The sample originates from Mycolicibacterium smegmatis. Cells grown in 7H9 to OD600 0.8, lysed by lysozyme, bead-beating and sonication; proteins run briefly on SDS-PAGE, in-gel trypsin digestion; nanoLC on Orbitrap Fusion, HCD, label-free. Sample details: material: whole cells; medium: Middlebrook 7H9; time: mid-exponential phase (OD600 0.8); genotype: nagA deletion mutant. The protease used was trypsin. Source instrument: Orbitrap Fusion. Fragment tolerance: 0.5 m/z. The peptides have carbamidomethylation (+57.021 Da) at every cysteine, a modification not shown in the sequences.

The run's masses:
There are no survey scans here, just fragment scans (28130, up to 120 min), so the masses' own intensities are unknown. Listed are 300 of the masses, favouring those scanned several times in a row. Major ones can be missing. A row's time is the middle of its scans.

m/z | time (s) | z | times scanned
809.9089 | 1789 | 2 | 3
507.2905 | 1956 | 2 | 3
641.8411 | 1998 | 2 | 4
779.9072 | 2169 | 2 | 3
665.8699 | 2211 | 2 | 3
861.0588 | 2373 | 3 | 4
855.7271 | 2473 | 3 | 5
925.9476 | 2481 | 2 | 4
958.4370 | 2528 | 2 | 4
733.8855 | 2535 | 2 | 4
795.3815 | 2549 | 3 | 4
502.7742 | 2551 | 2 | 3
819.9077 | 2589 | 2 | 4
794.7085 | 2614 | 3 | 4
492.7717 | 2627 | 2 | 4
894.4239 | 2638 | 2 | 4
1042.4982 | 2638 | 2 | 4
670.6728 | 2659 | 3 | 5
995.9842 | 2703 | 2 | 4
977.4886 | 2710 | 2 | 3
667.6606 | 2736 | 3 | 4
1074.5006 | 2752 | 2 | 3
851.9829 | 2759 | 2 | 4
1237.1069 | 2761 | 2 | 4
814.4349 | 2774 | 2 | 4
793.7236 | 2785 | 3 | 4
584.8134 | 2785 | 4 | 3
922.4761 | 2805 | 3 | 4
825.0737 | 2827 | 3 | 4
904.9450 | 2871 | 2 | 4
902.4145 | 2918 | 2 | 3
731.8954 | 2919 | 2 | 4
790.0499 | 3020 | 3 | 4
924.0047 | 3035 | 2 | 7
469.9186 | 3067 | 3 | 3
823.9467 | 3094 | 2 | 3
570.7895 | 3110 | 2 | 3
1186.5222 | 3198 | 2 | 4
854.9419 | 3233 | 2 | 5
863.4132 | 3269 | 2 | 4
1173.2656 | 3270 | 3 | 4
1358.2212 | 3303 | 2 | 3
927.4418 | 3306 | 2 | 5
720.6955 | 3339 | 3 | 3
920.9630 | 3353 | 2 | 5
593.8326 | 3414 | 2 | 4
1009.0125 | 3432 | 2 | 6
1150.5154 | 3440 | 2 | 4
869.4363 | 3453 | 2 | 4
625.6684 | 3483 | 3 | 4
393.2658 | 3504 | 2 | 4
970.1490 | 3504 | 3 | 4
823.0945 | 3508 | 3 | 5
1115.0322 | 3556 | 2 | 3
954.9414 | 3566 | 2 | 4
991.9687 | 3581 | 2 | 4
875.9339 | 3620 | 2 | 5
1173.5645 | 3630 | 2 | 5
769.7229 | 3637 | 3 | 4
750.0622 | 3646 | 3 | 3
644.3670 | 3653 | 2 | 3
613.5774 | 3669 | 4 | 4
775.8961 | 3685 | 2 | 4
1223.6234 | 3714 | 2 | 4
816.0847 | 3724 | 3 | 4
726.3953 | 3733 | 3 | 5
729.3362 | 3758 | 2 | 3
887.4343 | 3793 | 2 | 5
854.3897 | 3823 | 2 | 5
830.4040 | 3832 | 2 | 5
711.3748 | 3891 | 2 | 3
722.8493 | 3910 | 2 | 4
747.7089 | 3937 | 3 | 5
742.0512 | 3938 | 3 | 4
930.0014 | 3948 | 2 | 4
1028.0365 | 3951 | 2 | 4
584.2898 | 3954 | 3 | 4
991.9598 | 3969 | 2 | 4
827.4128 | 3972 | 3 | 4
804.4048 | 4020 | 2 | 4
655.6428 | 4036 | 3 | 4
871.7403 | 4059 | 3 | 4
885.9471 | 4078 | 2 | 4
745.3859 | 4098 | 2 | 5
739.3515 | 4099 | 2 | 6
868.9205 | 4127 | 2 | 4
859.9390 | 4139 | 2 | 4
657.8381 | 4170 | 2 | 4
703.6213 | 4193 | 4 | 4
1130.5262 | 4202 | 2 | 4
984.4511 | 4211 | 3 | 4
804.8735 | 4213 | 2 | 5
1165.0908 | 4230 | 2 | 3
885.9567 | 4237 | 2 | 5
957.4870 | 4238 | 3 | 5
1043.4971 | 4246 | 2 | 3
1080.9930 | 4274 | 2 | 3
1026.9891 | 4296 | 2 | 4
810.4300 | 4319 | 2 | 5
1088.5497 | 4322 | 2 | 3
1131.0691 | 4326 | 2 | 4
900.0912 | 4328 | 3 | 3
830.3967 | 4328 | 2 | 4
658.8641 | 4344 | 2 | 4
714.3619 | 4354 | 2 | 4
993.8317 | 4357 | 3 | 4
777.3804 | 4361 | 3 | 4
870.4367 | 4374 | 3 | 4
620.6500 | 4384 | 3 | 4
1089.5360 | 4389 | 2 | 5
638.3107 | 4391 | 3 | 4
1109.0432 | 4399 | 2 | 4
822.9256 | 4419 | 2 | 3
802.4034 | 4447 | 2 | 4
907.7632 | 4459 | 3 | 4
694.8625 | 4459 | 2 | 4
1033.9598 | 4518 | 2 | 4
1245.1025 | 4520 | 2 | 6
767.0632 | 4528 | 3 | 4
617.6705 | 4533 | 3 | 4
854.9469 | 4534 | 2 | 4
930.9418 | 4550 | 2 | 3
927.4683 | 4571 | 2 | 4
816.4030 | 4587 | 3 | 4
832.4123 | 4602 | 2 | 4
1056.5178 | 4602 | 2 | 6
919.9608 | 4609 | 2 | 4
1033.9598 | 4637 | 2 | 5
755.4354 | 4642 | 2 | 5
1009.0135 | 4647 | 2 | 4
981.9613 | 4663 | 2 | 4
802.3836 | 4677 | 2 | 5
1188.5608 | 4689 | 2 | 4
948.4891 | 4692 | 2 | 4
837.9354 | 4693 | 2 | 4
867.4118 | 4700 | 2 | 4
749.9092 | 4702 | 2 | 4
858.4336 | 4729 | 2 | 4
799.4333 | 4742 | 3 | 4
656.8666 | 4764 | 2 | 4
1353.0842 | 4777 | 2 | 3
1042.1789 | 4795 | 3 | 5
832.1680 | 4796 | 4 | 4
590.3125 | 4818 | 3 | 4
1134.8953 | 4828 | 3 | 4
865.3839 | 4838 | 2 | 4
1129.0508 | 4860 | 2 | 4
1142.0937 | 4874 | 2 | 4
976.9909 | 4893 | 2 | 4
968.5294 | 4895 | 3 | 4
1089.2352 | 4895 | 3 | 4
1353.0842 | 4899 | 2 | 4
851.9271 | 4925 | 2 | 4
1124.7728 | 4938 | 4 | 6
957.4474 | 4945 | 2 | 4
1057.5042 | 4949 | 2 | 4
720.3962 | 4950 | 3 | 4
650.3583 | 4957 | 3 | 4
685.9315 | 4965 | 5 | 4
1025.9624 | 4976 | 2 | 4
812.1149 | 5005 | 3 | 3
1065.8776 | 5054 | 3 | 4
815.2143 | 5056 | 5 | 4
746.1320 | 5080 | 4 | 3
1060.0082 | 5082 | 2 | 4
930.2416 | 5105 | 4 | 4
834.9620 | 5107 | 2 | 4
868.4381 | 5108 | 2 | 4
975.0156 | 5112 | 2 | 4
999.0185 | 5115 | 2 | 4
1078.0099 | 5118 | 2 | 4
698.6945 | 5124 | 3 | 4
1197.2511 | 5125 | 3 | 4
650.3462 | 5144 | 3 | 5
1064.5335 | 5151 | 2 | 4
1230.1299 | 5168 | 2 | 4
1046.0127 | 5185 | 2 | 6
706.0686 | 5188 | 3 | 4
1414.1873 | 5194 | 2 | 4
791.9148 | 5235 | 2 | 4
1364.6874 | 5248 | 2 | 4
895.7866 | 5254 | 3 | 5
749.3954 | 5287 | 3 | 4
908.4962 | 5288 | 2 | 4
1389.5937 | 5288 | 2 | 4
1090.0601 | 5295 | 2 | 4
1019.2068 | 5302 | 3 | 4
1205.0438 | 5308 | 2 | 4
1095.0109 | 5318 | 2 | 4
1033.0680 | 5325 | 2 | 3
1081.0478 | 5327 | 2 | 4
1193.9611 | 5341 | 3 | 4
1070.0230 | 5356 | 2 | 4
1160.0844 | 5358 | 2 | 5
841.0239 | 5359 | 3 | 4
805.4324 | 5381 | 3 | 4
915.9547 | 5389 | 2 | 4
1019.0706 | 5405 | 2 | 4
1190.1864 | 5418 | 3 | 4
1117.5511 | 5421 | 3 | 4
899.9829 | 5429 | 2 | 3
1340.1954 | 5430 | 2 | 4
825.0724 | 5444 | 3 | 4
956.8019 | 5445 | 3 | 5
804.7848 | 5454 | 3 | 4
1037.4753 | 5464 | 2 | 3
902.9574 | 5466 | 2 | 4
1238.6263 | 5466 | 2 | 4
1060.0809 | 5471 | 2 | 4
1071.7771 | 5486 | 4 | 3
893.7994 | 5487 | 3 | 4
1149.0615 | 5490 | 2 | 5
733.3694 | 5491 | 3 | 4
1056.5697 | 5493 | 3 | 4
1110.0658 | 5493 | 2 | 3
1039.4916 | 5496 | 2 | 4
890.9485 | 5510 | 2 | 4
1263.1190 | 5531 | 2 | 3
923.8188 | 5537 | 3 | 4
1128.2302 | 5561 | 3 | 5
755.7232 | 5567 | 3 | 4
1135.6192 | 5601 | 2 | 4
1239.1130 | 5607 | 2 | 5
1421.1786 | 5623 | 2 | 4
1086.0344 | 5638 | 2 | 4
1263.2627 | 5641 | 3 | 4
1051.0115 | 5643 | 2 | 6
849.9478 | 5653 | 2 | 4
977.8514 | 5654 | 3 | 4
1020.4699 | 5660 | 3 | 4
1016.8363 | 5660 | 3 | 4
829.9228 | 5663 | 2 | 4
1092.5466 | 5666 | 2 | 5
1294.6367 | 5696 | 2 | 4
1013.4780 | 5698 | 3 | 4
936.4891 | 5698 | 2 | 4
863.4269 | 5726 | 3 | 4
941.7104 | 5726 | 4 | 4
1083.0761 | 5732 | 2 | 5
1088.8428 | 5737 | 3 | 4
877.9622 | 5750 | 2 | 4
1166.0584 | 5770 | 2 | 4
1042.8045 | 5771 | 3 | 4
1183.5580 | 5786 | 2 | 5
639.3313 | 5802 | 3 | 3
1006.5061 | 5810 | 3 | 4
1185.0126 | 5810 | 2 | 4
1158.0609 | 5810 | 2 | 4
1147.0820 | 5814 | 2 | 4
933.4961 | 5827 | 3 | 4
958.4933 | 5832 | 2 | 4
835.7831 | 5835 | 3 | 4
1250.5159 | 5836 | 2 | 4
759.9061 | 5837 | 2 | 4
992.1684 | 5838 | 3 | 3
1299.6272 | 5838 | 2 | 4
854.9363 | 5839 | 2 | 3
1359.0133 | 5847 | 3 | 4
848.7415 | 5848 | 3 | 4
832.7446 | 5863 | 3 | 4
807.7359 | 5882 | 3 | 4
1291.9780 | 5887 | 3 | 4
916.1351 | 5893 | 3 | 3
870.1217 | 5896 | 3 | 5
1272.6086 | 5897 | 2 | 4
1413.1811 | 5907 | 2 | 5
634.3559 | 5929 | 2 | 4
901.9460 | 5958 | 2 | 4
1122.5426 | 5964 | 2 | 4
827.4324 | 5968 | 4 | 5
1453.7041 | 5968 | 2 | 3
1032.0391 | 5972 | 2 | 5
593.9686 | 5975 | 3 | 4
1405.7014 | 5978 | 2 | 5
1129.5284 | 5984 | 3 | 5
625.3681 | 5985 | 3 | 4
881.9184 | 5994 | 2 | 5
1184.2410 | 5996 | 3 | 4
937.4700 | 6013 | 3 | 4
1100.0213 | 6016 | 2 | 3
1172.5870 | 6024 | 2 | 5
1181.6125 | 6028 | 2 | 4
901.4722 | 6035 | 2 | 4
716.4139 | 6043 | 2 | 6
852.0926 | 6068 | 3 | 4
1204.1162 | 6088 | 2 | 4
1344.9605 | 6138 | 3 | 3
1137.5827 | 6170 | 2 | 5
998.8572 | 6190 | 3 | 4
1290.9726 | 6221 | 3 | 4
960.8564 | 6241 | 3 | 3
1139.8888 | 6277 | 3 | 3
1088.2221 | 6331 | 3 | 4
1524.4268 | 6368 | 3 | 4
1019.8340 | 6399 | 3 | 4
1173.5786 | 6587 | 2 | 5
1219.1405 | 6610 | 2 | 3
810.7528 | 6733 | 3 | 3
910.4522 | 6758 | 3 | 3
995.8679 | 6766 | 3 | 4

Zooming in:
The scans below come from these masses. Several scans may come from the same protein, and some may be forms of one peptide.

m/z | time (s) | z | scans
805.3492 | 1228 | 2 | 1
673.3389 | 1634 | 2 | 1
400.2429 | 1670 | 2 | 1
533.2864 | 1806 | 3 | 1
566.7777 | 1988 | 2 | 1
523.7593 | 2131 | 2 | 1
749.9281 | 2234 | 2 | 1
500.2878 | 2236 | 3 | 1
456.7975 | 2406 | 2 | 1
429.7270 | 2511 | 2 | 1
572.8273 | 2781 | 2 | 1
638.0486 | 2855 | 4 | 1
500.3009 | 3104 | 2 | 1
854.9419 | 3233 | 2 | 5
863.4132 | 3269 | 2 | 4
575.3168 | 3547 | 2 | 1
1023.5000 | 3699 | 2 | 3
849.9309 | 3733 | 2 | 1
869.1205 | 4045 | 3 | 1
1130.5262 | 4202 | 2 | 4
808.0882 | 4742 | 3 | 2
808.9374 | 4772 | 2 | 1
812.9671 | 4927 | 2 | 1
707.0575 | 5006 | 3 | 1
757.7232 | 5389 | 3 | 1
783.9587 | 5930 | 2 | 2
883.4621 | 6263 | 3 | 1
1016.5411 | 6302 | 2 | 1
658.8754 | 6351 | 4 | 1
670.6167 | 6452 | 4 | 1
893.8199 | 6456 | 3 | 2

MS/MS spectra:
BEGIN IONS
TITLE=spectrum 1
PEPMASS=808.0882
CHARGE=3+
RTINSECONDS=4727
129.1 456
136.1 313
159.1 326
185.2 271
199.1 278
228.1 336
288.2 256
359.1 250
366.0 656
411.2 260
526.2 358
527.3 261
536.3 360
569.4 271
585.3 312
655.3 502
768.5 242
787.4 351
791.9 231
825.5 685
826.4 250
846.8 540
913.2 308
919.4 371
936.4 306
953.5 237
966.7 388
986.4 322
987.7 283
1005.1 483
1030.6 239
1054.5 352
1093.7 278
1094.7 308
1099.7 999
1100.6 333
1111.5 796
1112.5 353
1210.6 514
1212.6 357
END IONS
Sequence: VKGPDFPTSGLIVGTQGIEDTYK [high, 99%]
From: DNA gyrase subunit A (gyrA, P48354)
Peak assignments:
129.1	y1-H2O
136.1	imm. Y
228.1	b2
411.2	y3
526.2	y4
655.3	y5
768.5	y6
825.5	y7
826.4	y7 isotope
953.5	y8
986.4	b10
1054.5	y9
1099.7	b11
1100.6	b11 isotope
1111.5	y10
1112.5	y10 isotope
1210.6	y11
1212.6	b12

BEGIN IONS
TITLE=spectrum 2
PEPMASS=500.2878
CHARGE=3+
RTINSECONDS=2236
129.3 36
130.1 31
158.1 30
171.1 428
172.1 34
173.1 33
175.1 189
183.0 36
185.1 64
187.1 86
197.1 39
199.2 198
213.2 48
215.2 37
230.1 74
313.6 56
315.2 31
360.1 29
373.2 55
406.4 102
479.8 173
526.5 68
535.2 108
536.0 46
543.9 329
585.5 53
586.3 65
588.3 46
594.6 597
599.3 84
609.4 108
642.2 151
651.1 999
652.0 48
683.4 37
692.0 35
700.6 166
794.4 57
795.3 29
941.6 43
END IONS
Sequence: VVLTQFGQPRPTR [high, 99%]
From: Aminotransferase class-III (MSMEG_5211, A0R2R8)
Peak assignments:
158.1	y1-NH3
171.1	a2
175.1	y1
187.1	y3++
199.2	b2
406.4	y7++
479.8	y8++
535.2	y9-H2O++ or y9-NH3++
543.9	y9++
594.6	y10++
609.4	y5-NH3
642.2	y11-H2O++ or y11-NH3++
651.1	y11++
700.6	y12++

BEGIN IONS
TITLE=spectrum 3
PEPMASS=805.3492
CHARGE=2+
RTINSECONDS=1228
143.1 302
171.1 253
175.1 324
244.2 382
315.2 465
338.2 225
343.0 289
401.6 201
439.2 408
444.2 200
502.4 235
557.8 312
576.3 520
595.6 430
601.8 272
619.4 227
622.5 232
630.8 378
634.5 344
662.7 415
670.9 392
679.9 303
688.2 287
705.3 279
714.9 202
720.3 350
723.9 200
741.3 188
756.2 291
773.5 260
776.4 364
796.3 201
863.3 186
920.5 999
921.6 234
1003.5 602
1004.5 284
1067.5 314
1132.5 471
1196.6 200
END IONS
Sequence: VADGAEM[+15.9949]GSAEHTYR [high, 99%]
From: Ribulokinase (MSMEI_1673, I7F995)
Peak assignments:
143.1	a2
171.1	b2
175.1	y1
315.2	a4
338.2	y2
343.0	b4
439.2	y3
576.3	y4
634.5	y11++
662.7	y12++
688.2	y5-NH3
705.3	y5
720.3	y13++
756.2	y14++
776.4	y6
796.3	precursor-H2O++
863.3	y7
920.5	y8
921.6	y8 isotope
1067.5	y9
1196.6	y10

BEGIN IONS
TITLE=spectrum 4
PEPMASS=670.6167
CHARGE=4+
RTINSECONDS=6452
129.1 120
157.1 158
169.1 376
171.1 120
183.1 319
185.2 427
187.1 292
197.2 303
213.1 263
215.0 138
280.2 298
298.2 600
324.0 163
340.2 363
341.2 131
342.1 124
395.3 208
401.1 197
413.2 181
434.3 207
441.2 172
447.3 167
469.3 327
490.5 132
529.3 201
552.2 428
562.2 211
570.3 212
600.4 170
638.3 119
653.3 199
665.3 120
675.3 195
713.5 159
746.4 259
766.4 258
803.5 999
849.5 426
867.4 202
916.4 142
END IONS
Sequence: IVDDLAKIEAEIADLEDILAKPER [fairly high, 90%]
From: DNA gyrase subunit A (gyrA, P48354)
Peak assignments:
157.1	y1-H2O
185.2	a2
213.1	b2
401.1	y3
529.3	y4
600.4	y5
713.5	y6
746.4	y20+++

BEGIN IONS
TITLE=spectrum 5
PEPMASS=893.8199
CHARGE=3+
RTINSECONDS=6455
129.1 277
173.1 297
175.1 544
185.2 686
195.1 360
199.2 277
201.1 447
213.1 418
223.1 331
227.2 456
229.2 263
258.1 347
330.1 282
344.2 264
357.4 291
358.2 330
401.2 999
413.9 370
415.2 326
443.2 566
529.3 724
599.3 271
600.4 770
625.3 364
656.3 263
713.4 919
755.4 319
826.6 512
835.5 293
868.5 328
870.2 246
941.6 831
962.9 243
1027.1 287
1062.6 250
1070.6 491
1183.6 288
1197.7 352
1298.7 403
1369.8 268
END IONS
Same neutral mass as scan 4, at another charge and at about the same time. The peaks in common include that scan's b2, y3, y4, y5 and y6.
Sequence: IVDDLAKIEAEIADLEDILAKPER [high, 99%]
From: DNA gyrase subunit A (gyrA, P48354)
Peak assignments:
175.1	y1
185.2	a2
195.1	b2-H2O
201.1	y3++
213.1	b2
357.4	y6++
401.2	y3
413.9	y7++
443.2	b4
529.3	y4
600.4	y5
656.3	b12++
713.4	y6
755.4	b7
826.6	y7
868.5	b8
870.2	b16++
941.6	y8
962.9	y17++
1027.1	y18++
1062.6	y19++
1070.6	y9
1183.6	y10
1197.7	b11
1298.7	y11
1369.8	y12

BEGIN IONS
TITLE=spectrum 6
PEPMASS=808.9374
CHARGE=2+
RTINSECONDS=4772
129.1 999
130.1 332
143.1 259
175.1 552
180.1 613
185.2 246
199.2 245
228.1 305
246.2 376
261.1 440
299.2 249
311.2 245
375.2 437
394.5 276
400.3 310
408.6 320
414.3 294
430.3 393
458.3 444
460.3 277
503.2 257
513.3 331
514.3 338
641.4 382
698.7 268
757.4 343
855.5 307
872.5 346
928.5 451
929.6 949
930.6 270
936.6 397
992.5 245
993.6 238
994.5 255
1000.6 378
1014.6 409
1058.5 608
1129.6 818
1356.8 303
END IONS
Sequence: LM[+15.9949]NLAEGDTLIAIAR [high, 99%]
From: DNA gyrase subunit A (gyrA, P48354)
Peak assignments:
175.1	y1
228.1	y2-H2O
246.2	y2
261.1	b2
375.2	b3
430.3	y4
460.3	a4
757.4	y7
872.5	y8
929.6	y9
930.6	y9 isotope
1058.5	y10
1129.6	y11
1356.8	y13

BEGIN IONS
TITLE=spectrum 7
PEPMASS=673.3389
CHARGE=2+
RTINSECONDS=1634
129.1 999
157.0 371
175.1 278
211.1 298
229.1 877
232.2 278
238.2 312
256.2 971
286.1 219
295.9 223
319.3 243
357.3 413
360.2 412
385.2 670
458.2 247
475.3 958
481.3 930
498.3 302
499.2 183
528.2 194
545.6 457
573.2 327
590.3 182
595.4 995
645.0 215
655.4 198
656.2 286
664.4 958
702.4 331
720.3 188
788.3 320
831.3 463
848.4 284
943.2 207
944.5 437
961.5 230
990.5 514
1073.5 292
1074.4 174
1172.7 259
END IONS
Sequence: GVVEIEEDSRGR [high, 99%]
From: DNA gyrase subunit A (gyrA, P48354)
Peak assignments:
129.1	a2
157.0	b2
175.1	y1
232.2	y2
238.2	b3-H2O
256.2	b3
357.3	a4
360.2	y6++
385.2	b4
458.2	y4-NH3
475.3	y4
481.3	y8++
498.3	b5
545.6	y9++
590.3	y5
595.4	y10++
645.0	y11++
664.4	precursor-H2O++
848.4	y7
961.5	y8
1073.5	y9-NH3
1074.4	y9-NH3 isotope

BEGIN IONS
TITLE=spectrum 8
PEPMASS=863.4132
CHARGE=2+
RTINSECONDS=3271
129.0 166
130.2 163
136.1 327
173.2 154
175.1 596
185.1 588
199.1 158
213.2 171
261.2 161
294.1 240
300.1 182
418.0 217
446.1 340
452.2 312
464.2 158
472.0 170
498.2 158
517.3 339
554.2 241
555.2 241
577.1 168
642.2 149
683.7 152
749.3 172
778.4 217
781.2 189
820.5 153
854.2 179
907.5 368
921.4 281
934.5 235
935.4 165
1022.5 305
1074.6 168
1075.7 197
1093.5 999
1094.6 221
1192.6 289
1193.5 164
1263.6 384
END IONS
Sequence: ANGGYAVADEVQVGYGR [high, 99%]
From: Aminotransferase class-III (MSMEG_5211, A0R2R8)
Peak assignments:
136.1	imm. Y
175.1	y1
300.1	b4
446.1	b5-NH3
452.2	y4
517.3	b6-NH3
778.4	y7
907.5	y8
1022.5	y9
1093.5	y10
1094.6	y10 isotope
1192.6	y11
1193.5	y11 isotope
1263.6	y12

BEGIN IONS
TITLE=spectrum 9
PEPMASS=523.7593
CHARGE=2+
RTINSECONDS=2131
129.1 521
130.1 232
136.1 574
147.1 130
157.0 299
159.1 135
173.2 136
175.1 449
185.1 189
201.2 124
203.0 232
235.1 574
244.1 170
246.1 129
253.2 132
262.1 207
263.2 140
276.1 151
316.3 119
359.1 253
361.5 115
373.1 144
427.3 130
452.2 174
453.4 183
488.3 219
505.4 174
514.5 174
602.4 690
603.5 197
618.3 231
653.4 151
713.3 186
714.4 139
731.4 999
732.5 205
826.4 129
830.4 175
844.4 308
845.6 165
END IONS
Sequence: SDIENELAR [high, 99%]
From: Aminotransferase class-III (MSMEG_5211, A0R2R8)
Peak assignments:
157.0	y1-H2O
175.1	y1
185.1	b2-H2O
203.0	b2
246.1	y2
316.3	b3
359.1	y3
488.3	y4
602.4	y5
603.5	y5 isotope
713.3	y6-H2O
731.4	y6
732.5	y6 isotope
826.4	y7-H2O
844.4	y7
845.6	y7 isotope

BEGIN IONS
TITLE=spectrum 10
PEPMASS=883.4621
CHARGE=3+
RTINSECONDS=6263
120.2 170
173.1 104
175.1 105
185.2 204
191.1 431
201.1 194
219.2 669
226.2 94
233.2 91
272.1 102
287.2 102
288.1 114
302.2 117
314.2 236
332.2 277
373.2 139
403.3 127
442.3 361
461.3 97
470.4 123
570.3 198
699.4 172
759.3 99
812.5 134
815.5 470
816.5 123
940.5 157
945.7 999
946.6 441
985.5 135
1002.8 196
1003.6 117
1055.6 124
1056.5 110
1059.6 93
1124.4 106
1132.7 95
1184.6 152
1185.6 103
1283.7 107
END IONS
Sequence: AFLAELNPGFASFVEDKIEQPIGR [high, 99%]
From: Ribulokinase (MSMEI_1673, I7F995)
Peak assignments:
120.2	imm. F
173.1	y3++
175.1	y1
191.1	a2
201.1	b2-H2O
219.2	b2
314.2	b3-H2O
332.2	b3
403.3	b4
442.3	y4
570.3	y5
699.4	y6
759.3	y13++ or b7
812.5	y7
940.5	y8
945.7	y17++
1002.8	y18++
1055.6	y9
1184.6	y10
1185.6	y10 isotope
1283.7	y11

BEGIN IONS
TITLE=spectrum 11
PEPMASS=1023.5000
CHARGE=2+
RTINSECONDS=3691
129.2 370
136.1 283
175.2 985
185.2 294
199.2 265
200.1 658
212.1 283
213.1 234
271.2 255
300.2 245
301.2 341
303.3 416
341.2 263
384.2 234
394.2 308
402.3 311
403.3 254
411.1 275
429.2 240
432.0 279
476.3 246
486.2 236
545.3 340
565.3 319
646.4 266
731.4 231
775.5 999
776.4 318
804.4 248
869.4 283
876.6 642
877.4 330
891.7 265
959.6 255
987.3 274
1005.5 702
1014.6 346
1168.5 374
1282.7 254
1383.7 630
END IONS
Sequence: GTAQAYATNYETPLYVQR [high, 99%]
From: Putative ESX-1 scaffolding and assembly protein SaeC (saeC, A0QNH6)
Peak assignments:
136.1	imm. Y
175.2	y1
212.1	b3-H2O
303.3	y2
341.2	b4-NH3
384.2	y3-H2O
402.3	y3
411.1	b5-H2O
429.2	b5
565.3	y4
646.4	b7-NH3
775.5	y6
776.4	y6 isotope
876.6	y7
877.4	y7 isotope
1005.5	y8
1014.6	precursor-H2O++
1168.5	y9
1282.7	y10
1383.7	y11

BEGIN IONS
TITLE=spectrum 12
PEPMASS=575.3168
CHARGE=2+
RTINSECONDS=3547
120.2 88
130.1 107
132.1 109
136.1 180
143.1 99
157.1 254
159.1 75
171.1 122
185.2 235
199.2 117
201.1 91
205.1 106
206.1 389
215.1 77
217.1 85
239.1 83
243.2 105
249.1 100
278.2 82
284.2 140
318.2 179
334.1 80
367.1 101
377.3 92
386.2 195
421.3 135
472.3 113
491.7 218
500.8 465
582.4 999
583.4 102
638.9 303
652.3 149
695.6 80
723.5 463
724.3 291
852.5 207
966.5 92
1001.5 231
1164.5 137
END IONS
Sequence: ALLEATAFGTR [fairly high, 90%]
From: Ribulokinase (MSMEI_1673, I7F995)
Peak assignments:
120.2	imm. F
157.1	a2 or y1-H2O
185.2	b2
652.3	y6 or b7-H2O
723.5	y7
852.5	y8

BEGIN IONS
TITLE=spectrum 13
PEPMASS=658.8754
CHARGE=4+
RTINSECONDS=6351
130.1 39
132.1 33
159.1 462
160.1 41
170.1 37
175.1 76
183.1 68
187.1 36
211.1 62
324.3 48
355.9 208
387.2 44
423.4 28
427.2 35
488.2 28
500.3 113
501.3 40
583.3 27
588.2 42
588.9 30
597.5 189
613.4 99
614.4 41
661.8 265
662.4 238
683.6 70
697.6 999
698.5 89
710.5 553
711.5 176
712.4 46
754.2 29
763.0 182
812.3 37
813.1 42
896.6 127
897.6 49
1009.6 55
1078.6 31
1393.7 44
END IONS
Sequence: AFHAVRPLSVDEAMVLWPLLVLR [high, 99%]
From: Aminotransferase class-III (MSMEG_5211, A0R2R8)
Peak assignments:
159.1	imm. W
175.1	y1
355.9	y6++
387.2	y3
427.2	b4
500.3	y4
501.3	y4 isotope
597.5	b11++
613.4	y5
614.4	y5 isotope
661.8	b12++
697.6	b13++
710.5	y6
711.5	y6 isotope
763.0	b14++
812.3	b15++
896.6	y7
897.6	y7 isotope
1009.6	y8
1078.6	b10
1393.7	b13

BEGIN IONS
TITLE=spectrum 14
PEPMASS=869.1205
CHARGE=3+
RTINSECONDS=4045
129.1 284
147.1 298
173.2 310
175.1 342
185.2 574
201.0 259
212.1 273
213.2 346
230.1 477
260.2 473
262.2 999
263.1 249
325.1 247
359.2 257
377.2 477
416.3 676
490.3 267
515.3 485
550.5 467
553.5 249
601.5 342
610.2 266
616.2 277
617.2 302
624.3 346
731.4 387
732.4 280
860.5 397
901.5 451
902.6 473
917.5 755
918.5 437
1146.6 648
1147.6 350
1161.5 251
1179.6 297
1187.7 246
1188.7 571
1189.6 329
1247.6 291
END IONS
Sequence: AASLGSQQDKNFLVTQGDETVGVLK [high, 99%]
From: Aminotransferase class-III (MSMEG_5211, A0R2R8)
Peak assignments:
129.1	y1-H2O
147.1	y1
212.1	b3-H2O
230.1	b3
260.2	y2
325.1	b4-H2O
359.2	y3
416.3	y4
515.3	y5
624.3	b12++
860.5	y8
917.5	y9
918.5	y9 isotope
1146.6	y11
1147.6	y11 isotope
1179.6	y22-H2O++
1188.7	y22++
1247.6	b12

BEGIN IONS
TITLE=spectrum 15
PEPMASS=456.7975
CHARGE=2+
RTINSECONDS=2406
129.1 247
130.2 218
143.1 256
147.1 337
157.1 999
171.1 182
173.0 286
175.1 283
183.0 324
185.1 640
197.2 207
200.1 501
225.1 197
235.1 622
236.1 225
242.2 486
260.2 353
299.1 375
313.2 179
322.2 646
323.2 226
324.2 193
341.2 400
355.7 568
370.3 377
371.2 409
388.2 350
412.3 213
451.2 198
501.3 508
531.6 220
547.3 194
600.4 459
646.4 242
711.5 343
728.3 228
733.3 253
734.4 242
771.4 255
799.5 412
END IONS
Sequence: IAQVIQIK [high, 99%]
From: DNA gyrase subunit A (gyrA, P48354)
Peak assignments:
129.1	y1-H2O
147.1	y1
157.1	a2
185.1	b2
242.2	y2-H2O
260.2	y2
313.2	b3
370.3	y3-H2O
388.2	y3
412.3	b4
501.3	y4
600.4	y5
728.3	y6
799.5	y7

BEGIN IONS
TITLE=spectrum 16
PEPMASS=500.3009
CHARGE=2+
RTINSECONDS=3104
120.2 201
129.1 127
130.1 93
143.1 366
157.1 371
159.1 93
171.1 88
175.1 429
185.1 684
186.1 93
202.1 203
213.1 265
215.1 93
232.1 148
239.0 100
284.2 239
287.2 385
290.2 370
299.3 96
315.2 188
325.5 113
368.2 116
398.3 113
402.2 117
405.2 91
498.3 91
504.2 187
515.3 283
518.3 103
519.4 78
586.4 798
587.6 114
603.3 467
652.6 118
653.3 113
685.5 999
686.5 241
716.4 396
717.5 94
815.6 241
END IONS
Sequence: SGGIVAINLR [high, 99%]
From: DNA gyrase subunit A (gyrA, P48354)
Peak assignments:
157.1	y1-H2O
175.1	y1
202.1	b3
287.2	a4
315.2	b4
402.2	y3
498.3	y4-NH3
515.3	y4
586.4	y5
587.6	y5 isotope
685.5	y6
686.5	y6 isotope

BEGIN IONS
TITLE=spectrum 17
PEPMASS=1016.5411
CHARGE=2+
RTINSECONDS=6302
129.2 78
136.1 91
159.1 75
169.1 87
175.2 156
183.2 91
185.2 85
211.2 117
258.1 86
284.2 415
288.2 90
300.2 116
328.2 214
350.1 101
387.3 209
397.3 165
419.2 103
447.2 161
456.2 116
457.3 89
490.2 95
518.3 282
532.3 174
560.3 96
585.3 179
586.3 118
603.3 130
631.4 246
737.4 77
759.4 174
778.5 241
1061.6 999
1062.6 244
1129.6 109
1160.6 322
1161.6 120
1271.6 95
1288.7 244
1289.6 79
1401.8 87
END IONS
Sequence: LPADYALQVPADYIDVLR [high, 99%]
From: Ribulokinase (MSMEI_1673, I7F995)
Peak assignments:
136.1	imm. Y
175.2	y1
183.2	a2
211.2	b2
288.2	y2
387.3	y3
397.3	b4
532.3	a5
560.3	b5
603.3	a6
631.4	b6
778.5	y6
1061.6	y9
1062.6	y9 isotope
1160.6	y10
1161.6	y10 isotope
1271.6	y11-NH3
1288.7	y11
1289.6	y11 isotope
1401.8	y12

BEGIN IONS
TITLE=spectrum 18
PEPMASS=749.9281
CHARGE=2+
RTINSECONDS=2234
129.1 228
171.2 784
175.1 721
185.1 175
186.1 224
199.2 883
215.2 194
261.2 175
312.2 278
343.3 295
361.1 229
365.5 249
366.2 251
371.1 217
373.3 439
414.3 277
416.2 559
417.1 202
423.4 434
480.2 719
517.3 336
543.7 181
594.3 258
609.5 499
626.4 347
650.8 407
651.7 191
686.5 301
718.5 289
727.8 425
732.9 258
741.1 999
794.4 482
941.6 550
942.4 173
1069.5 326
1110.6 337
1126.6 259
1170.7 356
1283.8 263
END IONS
Same neutral mass as scan 2, at another charge and at about the same time. Shared peaks include scan 2's b2, y1, y8++, y9++, y10++ and y11++.
Sequence: VVLTQFGQPRPTR [high, 99%]
From: Aminotransferase class-III (MSMEG_5211, A0R2R8)
Peak assignments:
171.2	a2
175.1	y1
199.2	b2
312.2	b3
373.3	y3
480.2	y8++
543.7	y9++
594.3	y10++
626.4	y5
650.8	y11++
741.1	precursor-H2O++
794.4	y7-NH3
1069.5	y9-NH3
1126.6	b10
1283.8	y11-NH3

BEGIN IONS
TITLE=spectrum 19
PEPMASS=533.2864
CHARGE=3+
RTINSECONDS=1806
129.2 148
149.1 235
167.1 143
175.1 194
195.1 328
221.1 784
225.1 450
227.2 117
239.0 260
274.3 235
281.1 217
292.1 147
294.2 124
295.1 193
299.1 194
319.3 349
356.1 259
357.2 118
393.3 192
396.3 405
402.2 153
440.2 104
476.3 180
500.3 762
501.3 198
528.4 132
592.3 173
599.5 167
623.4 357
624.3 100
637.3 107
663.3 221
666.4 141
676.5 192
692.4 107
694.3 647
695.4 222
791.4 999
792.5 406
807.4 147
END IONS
Sequence: HGVVTEALPGHPEVR [high, 99%]
From: Ribulokinase (MSMEI_1673, I7F995)
Peak assignments:
167.1	a2
175.1	y1
195.1	b2
274.3	y2
294.2	b3
319.3	y5++
393.3	b4
396.3	y7++
476.3	b5-H2O
500.3	y4
501.3	y4 isotope
623.4	b6
624.3	b6 isotope
637.3	y5
694.3	y6 or b7
791.4	y7
792.5	y7 isotope
807.4	b8

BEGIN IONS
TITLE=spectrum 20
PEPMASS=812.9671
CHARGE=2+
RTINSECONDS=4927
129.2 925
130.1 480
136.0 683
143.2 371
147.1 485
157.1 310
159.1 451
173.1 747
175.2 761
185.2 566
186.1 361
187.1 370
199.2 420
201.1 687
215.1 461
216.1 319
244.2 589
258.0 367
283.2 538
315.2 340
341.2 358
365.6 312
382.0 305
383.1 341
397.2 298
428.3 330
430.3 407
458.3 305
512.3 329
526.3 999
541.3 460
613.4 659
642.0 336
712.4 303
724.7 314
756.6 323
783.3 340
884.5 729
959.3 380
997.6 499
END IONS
Sequence: TVLTNVLTAVSPGQPK [high, 99%]
From: Putative ESX-1 scaffolding and assembly protein SaeC (saeC, A0QNH6)
Peak assignments:
129.2	y1-H2O
147.1	y1
173.1	a2
201.1	b2
244.2	y2
397.2	b4-H2O
512.3	b5-NH3
526.3	y5
613.4	y6
712.4	y7
884.5	y9
997.6	y10

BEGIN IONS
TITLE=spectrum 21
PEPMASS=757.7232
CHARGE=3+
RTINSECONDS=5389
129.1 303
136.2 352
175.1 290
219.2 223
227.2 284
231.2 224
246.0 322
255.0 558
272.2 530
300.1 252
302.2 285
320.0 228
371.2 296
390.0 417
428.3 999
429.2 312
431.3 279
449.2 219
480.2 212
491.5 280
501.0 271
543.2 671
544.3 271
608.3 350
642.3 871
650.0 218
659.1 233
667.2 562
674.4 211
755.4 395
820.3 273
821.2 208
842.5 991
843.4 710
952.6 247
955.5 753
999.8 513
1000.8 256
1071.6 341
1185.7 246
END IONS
Sequence: HTQLQTSFGANMLSIVDGVPR [high, 99%]
From: DNA gyrase subunit A (gyrA, P48354)
Peak assignments:
175.1	y1
272.2	y2
371.2	y3
428.3	y4
429.2	y4 isotope
480.2	b4
501.0	b9++
543.2	y5
544.3	y5 isotope
608.3	b5
642.3	y6
650.0	b12-H2O++
659.1	b12++
755.4	y7
842.5	y8
955.5	y9
1071.6	b10
1185.7	b11

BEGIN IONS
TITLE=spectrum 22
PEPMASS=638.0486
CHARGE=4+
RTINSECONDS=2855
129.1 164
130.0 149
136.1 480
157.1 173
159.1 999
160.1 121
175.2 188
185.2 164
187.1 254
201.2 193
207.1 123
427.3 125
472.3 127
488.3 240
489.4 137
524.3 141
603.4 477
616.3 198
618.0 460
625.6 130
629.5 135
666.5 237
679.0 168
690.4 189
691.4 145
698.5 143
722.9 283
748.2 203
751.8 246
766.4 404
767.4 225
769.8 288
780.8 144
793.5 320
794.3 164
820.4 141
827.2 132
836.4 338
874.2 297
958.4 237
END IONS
Sequence: SVAETM[+15.9949]GNYHPHGDASIYDTLVR [fairly high, 90%]
From: DNA gyrase subunit A (gyrA, P48354)
Peak assignments:
136.1	imm. Y
157.1	y1-H2O
159.1	a2
175.2	y1
187.1	b2
488.3	b5 or y4
603.4	y5
690.4	b13-H2O++
722.9	y13++
766.4	y6
767.4	y6 isotope
958.4	y17++

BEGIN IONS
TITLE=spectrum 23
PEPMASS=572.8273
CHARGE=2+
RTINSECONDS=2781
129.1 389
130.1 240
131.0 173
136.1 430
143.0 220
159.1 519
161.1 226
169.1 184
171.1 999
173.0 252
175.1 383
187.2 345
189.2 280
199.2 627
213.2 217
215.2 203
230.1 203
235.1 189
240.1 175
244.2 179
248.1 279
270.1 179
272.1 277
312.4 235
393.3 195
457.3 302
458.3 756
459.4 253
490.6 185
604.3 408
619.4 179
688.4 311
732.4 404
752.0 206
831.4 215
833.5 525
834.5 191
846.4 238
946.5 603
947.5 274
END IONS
Against scan 18, this peptide measures about 354.20 Da lighter. Recurring here: that scan's b2, b3 and y1. Moved by the same mass: scan 18's y5 to 272.1 (y2 here).
Sequence: VVLTQFGQPR [high, 99%]
From: Aminotransferase class-III (MSMEG_5211, A0R2R8)
Peak assignments:
171.1	a2
175.1	y1
199.2	b2
272.1	y2
312.4	b3
457.3	y4
604.3	y5
688.4	b6
732.4	y6
833.5	y7
834.5	y7 isotope
946.5	y8
947.5	y8 isotope

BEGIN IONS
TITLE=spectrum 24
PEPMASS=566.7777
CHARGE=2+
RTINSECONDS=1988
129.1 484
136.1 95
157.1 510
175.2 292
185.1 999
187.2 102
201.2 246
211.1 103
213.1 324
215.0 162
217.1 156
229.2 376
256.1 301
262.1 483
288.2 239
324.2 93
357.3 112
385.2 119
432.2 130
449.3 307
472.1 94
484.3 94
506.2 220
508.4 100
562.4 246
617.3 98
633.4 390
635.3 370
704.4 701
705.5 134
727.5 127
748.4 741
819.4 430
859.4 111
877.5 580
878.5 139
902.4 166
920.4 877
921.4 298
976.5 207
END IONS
Relative to scan 7, this peptide measures about 213.12 Da lighter. Recurring here: that scan's b2, b3, b4 and y1. Moved by the same mass: that scan's y4 to 262.1 (y2 here), y7 to 635.3 (y5 here), y8 to 748.4 (y6 here).
Sequence: GVVEIEEDSR [high, 99%]
From: DNA gyrase subunit A (gyrA, P48354)
Peak assignments:
129.1	a2
157.1	b2
175.2	y1
256.1	b3
262.1	y2
357.3	a4
385.2	b4
506.2	y4
617.3	y5-H2O
635.3	y5
748.4	y6
859.4	y7-H2O
877.5	y7
878.5	y7 isotope
976.5	y8

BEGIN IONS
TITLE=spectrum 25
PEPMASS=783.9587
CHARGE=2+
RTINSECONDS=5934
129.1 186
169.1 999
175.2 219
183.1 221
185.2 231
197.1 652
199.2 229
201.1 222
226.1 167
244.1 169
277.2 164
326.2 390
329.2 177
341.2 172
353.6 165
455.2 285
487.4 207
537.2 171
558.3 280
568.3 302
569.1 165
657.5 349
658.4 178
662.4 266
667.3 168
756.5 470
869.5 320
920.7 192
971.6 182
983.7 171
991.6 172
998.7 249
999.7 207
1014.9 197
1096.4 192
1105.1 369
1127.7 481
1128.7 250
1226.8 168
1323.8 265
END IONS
Sequence: SGVPVEELVVAGGLIK [high, 99%]
From: Ribulokinase (MSMEI_1673, I7F995)
Peak assignments:
129.1	y1-H2O
226.1	b3-H2O
244.1	b3
341.2	b4
487.4	y5
558.3	y6
657.5	y7
658.4	y7 isotope
662.4	y13++
756.5	y8
869.5	y9
991.6	b10-H2O
998.7	y10
1127.7	y11
1128.7	y11 isotope
1226.8	y12
1323.8	y13

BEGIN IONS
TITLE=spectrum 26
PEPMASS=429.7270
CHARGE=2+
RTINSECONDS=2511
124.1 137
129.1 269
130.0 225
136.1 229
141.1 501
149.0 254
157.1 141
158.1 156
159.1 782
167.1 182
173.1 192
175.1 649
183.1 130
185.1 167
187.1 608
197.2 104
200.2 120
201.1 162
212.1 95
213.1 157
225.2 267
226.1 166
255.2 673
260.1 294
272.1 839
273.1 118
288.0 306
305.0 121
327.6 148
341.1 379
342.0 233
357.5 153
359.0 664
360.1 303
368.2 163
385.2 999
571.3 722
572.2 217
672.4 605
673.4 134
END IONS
Sequence: GETWLPR [fairly high, 95%]
From: Ribulokinase (MSMEI_1673, I7F995)
Peak assignments:
157.1	y1-H2O
158.1	y1-NH3
175.1	y1
187.1	b2
260.1	a3
272.1	y2
288.0	b3
368.2	y3-NH3
385.2	y3
571.3	y4
572.2	y4 isotope
672.4	y5
673.4	y5 isotope

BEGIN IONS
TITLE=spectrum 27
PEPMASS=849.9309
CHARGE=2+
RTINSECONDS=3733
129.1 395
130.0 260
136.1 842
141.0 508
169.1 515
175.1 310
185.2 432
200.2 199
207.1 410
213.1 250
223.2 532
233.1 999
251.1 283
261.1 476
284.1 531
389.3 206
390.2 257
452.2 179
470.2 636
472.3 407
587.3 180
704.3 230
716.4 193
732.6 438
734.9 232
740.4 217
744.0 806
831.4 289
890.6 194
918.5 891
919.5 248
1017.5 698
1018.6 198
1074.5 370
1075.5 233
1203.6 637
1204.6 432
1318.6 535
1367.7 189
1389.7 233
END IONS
Sequence: IVPADGEVSDEDLIAR [high, 99%]
From: DNA gyrase subunit A (gyrA, P48354)
Peak assignments:
175.1	y1
185.2	a2
213.1	b2
472.3	y4
587.3	y5
716.4	y6
734.9	y14-H2O++
744.0	y14++
831.4	y7
918.5	y8
919.5	y8 isotope
1017.5	y9
1018.6	y9 isotope
1203.6	y11
1204.6	y11 isotope
1318.6	y12
1389.7	y13

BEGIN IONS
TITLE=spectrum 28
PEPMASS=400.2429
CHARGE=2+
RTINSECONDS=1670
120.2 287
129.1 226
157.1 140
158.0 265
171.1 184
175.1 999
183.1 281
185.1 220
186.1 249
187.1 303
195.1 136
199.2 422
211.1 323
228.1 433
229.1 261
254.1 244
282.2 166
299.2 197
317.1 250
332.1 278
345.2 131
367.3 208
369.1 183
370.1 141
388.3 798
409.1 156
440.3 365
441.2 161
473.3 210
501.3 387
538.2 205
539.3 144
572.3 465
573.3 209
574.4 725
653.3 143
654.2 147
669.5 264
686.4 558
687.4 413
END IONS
Sequence: INALAAAR [high, 99%]
From: Ribulokinase (MSMEI_1673, I7F995)
Peak assignments:
157.1	y1-H2O
158.0	y1-NH3
175.1	y1
211.1	b2-NH3
228.1	b2
282.2	b3-NH3
299.2	b3 or y3-H2O
317.1	y3
388.3	y4
501.3	y5
572.3	y6
573.3	y6 isotope
686.4	y7

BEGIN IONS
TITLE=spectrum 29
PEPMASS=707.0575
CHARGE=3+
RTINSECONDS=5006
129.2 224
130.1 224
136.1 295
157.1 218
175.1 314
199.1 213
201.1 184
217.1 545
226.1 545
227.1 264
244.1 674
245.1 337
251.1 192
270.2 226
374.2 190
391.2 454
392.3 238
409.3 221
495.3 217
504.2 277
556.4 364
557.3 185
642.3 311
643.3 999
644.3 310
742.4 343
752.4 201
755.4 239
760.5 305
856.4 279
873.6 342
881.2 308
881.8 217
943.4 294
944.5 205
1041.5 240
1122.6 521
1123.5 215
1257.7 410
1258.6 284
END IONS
Sequence: MLELGVIIQPTGDHQNILK [fairly high, 90%]
From: Aminotransferase class-III (MSMEG_5211, A0R2R8)
Peak assignments:
129.2	y1-H2O
130.1	y1-NH3
217.1	a2
244.1	y4++ or b4++
374.2	b3
504.2	y9-H2O++
643.3	b6
644.3	b6 isotope
752.4	y6
873.6	y16++
1122.6	y10
1123.5	y10 isotope

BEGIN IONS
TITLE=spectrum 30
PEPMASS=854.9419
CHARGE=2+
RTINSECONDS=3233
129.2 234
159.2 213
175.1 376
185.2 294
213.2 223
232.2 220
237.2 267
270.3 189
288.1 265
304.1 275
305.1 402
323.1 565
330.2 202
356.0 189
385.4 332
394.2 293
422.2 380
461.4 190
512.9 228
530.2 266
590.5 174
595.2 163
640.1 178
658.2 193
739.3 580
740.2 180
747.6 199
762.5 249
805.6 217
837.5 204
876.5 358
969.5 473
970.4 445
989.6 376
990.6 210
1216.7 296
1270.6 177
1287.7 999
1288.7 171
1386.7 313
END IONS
Sequence: GQHVANLLAFQPEER [high, 99%]
From: DNA gyrase subunit A (gyrA, P48354)
Peak assignments:
175.1	y1
304.1	y2
305.1	b3-H2O
323.1	b3
394.2	a4
422.2	b4
530.2	y4
658.2	y5
762.5	y13++
805.6	y6
876.5	y7
989.6	y8
990.6	y8 isotope
1216.7	y10
1270.6	y11-NH3
1287.7	y11
1288.7	y11 isotope
1386.7	y12

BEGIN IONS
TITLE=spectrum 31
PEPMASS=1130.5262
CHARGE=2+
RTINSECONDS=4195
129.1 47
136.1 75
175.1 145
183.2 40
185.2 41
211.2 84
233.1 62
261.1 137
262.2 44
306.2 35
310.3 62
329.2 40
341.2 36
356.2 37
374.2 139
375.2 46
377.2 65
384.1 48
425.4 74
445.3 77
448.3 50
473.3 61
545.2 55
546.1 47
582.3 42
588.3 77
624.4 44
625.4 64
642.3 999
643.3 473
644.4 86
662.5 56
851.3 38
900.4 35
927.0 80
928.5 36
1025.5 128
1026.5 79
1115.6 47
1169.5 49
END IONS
Sequence: YPLVDGQGNFGSPGNDPPAAMR [high, 99%]
From: DNA gyrase subunit A (gyrA, P48354)
Peak assignments:
175.1	y1
233.1	a2
261.1	b2
306.2	y2
356.2	b3-H2O
374.2	b3
375.2	b3 isotope
377.2	y3
445.3	a4
448.3	y4
473.3	b4
545.2	y5
588.3	b5
624.4	y6-H2O
625.4	y6-NH3
642.3	y6
643.3	y6 isotope
928.5	y9
1025.5	y10
1026.5	y10 isotope
1169.5	y12

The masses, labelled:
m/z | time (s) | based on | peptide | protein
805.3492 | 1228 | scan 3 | VADGAEM[+15.9949]GSAEHTYR | Ribulokinase (I7F995)
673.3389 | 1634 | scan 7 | GVVEIEEDSRGR | gyrA
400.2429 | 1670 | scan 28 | INALAAAR | Ribulokinase (I7F995)
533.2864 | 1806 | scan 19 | HGVVTEALPGHPEVR | Ribulokinase (I7F995)
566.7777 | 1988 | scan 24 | GVVEIEEDSR | gyrA
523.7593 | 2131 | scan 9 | SDIENELAR | Aminotransferase class-III (A0R2R8)
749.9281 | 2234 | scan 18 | VVLTQFGQPRPTR | Aminotransferase class-III (A0R2R8)
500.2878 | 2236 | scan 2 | VVLTQFGQPRPTR | Aminotransferase class-III (A0R2R8)
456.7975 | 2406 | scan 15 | IAQVIQIK | gyrA
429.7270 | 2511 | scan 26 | GETWLPR | Ribulokinase (I7F995)
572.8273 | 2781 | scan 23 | VVLTQFGQPR | Aminotransferase class-III (A0R2R8)
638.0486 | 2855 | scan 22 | SVAETM[+15.9949]GNYHPHGDASIYDTLVR | gyrA
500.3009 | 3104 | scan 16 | SGGIVAINLR | gyrA
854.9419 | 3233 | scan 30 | GQHVANLLAFQPEER | gyrA
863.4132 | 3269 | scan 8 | ANGGYAVADEVQVGYGR | Aminotransferase class-III (A0R2R8)
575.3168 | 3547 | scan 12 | ALLEATAFGTR | Ribulokinase (I7F995)
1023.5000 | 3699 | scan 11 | GTAQAYATNYETPLYVQR | saeC
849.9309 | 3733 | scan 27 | IVPADGEVSDEDLIAR | gyrA
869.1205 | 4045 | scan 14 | AASLGSQQDKNFLVTQGDETVGVLK | Aminotransferase class-III (A0R2R8)
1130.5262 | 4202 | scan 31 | YPLVDGQGNFGSPGNDPPAAMR | gyrA
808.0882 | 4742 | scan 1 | VKGPDFPTSGLIVGTQGIEDTYK | gyrA
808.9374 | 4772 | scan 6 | LM[+15.9949]NLAEGDTLIAIAR | gyrA
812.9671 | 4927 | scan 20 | TVLTNVLTAVSPGQPK | saeC
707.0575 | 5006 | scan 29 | MLELGVIIQPTGDHQNILK | Aminotransferase class-III (A0R2R8)
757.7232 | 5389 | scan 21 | HTQLQTSFGANMLSIVDGVPR | gyrA
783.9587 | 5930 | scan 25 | SGVPVEELVVAGGLIK | Ribulokinase (I7F995)
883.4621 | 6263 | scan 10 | AFLAELNPGFASFVEDKIEQPIGR | Ribulokinase (I7F995)
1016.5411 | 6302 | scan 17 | LPADYALQVPADYIDVLR | Ribulokinase (I7F995)
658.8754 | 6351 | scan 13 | AFHAVRPLSVDEAMVLWPLLVLR | Aminotransferase class-III (A0R2R8)
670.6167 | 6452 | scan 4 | IVDDLAKIEAEIADLEDILAKPER | gyrA
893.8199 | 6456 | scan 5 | IVDDLAKIEAEIADLEDILAKPER | gyrA

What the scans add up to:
- Scans 1, 4, 5, 6, 7, 15, 16, 21, 22, 24, 27, 30 and 31: 12 peptides of DNA gyrase subunit A (gyrA, P48354). These scans cover residues 77-99, 108-129, 224-246, 256-267, 335-355, 452-475, 499-514, 594-616, 646-655 and 804-818 of its 842 residues.
- Scans 2, 8, 9, 13, 14, 18, 23 and 29: 7 peptides of Aminotransferase class-III (MSMEG_5211, A0R2R8). These scans cover residues 42-66, 285-307, 406-414, 423-435, 781-797 and 932-950 of its 977 residues.
- Scans 3, 10, 12, 17, 19, 25, 26 and 28: 8 peptides of Ribulokinase (MSMEI_1673, I7F995). These scans cover residues 27-74, 142-156, 224-247, 420-430 and 439-454 of its 563 residues.
- Scans 11 and 20: 2 peptides of Putative ESX-1 scaffolding and assembly protein SaeC (saeC, A0QNH6). These scans cover residues 135-152 and 247-262 of its 385 residues.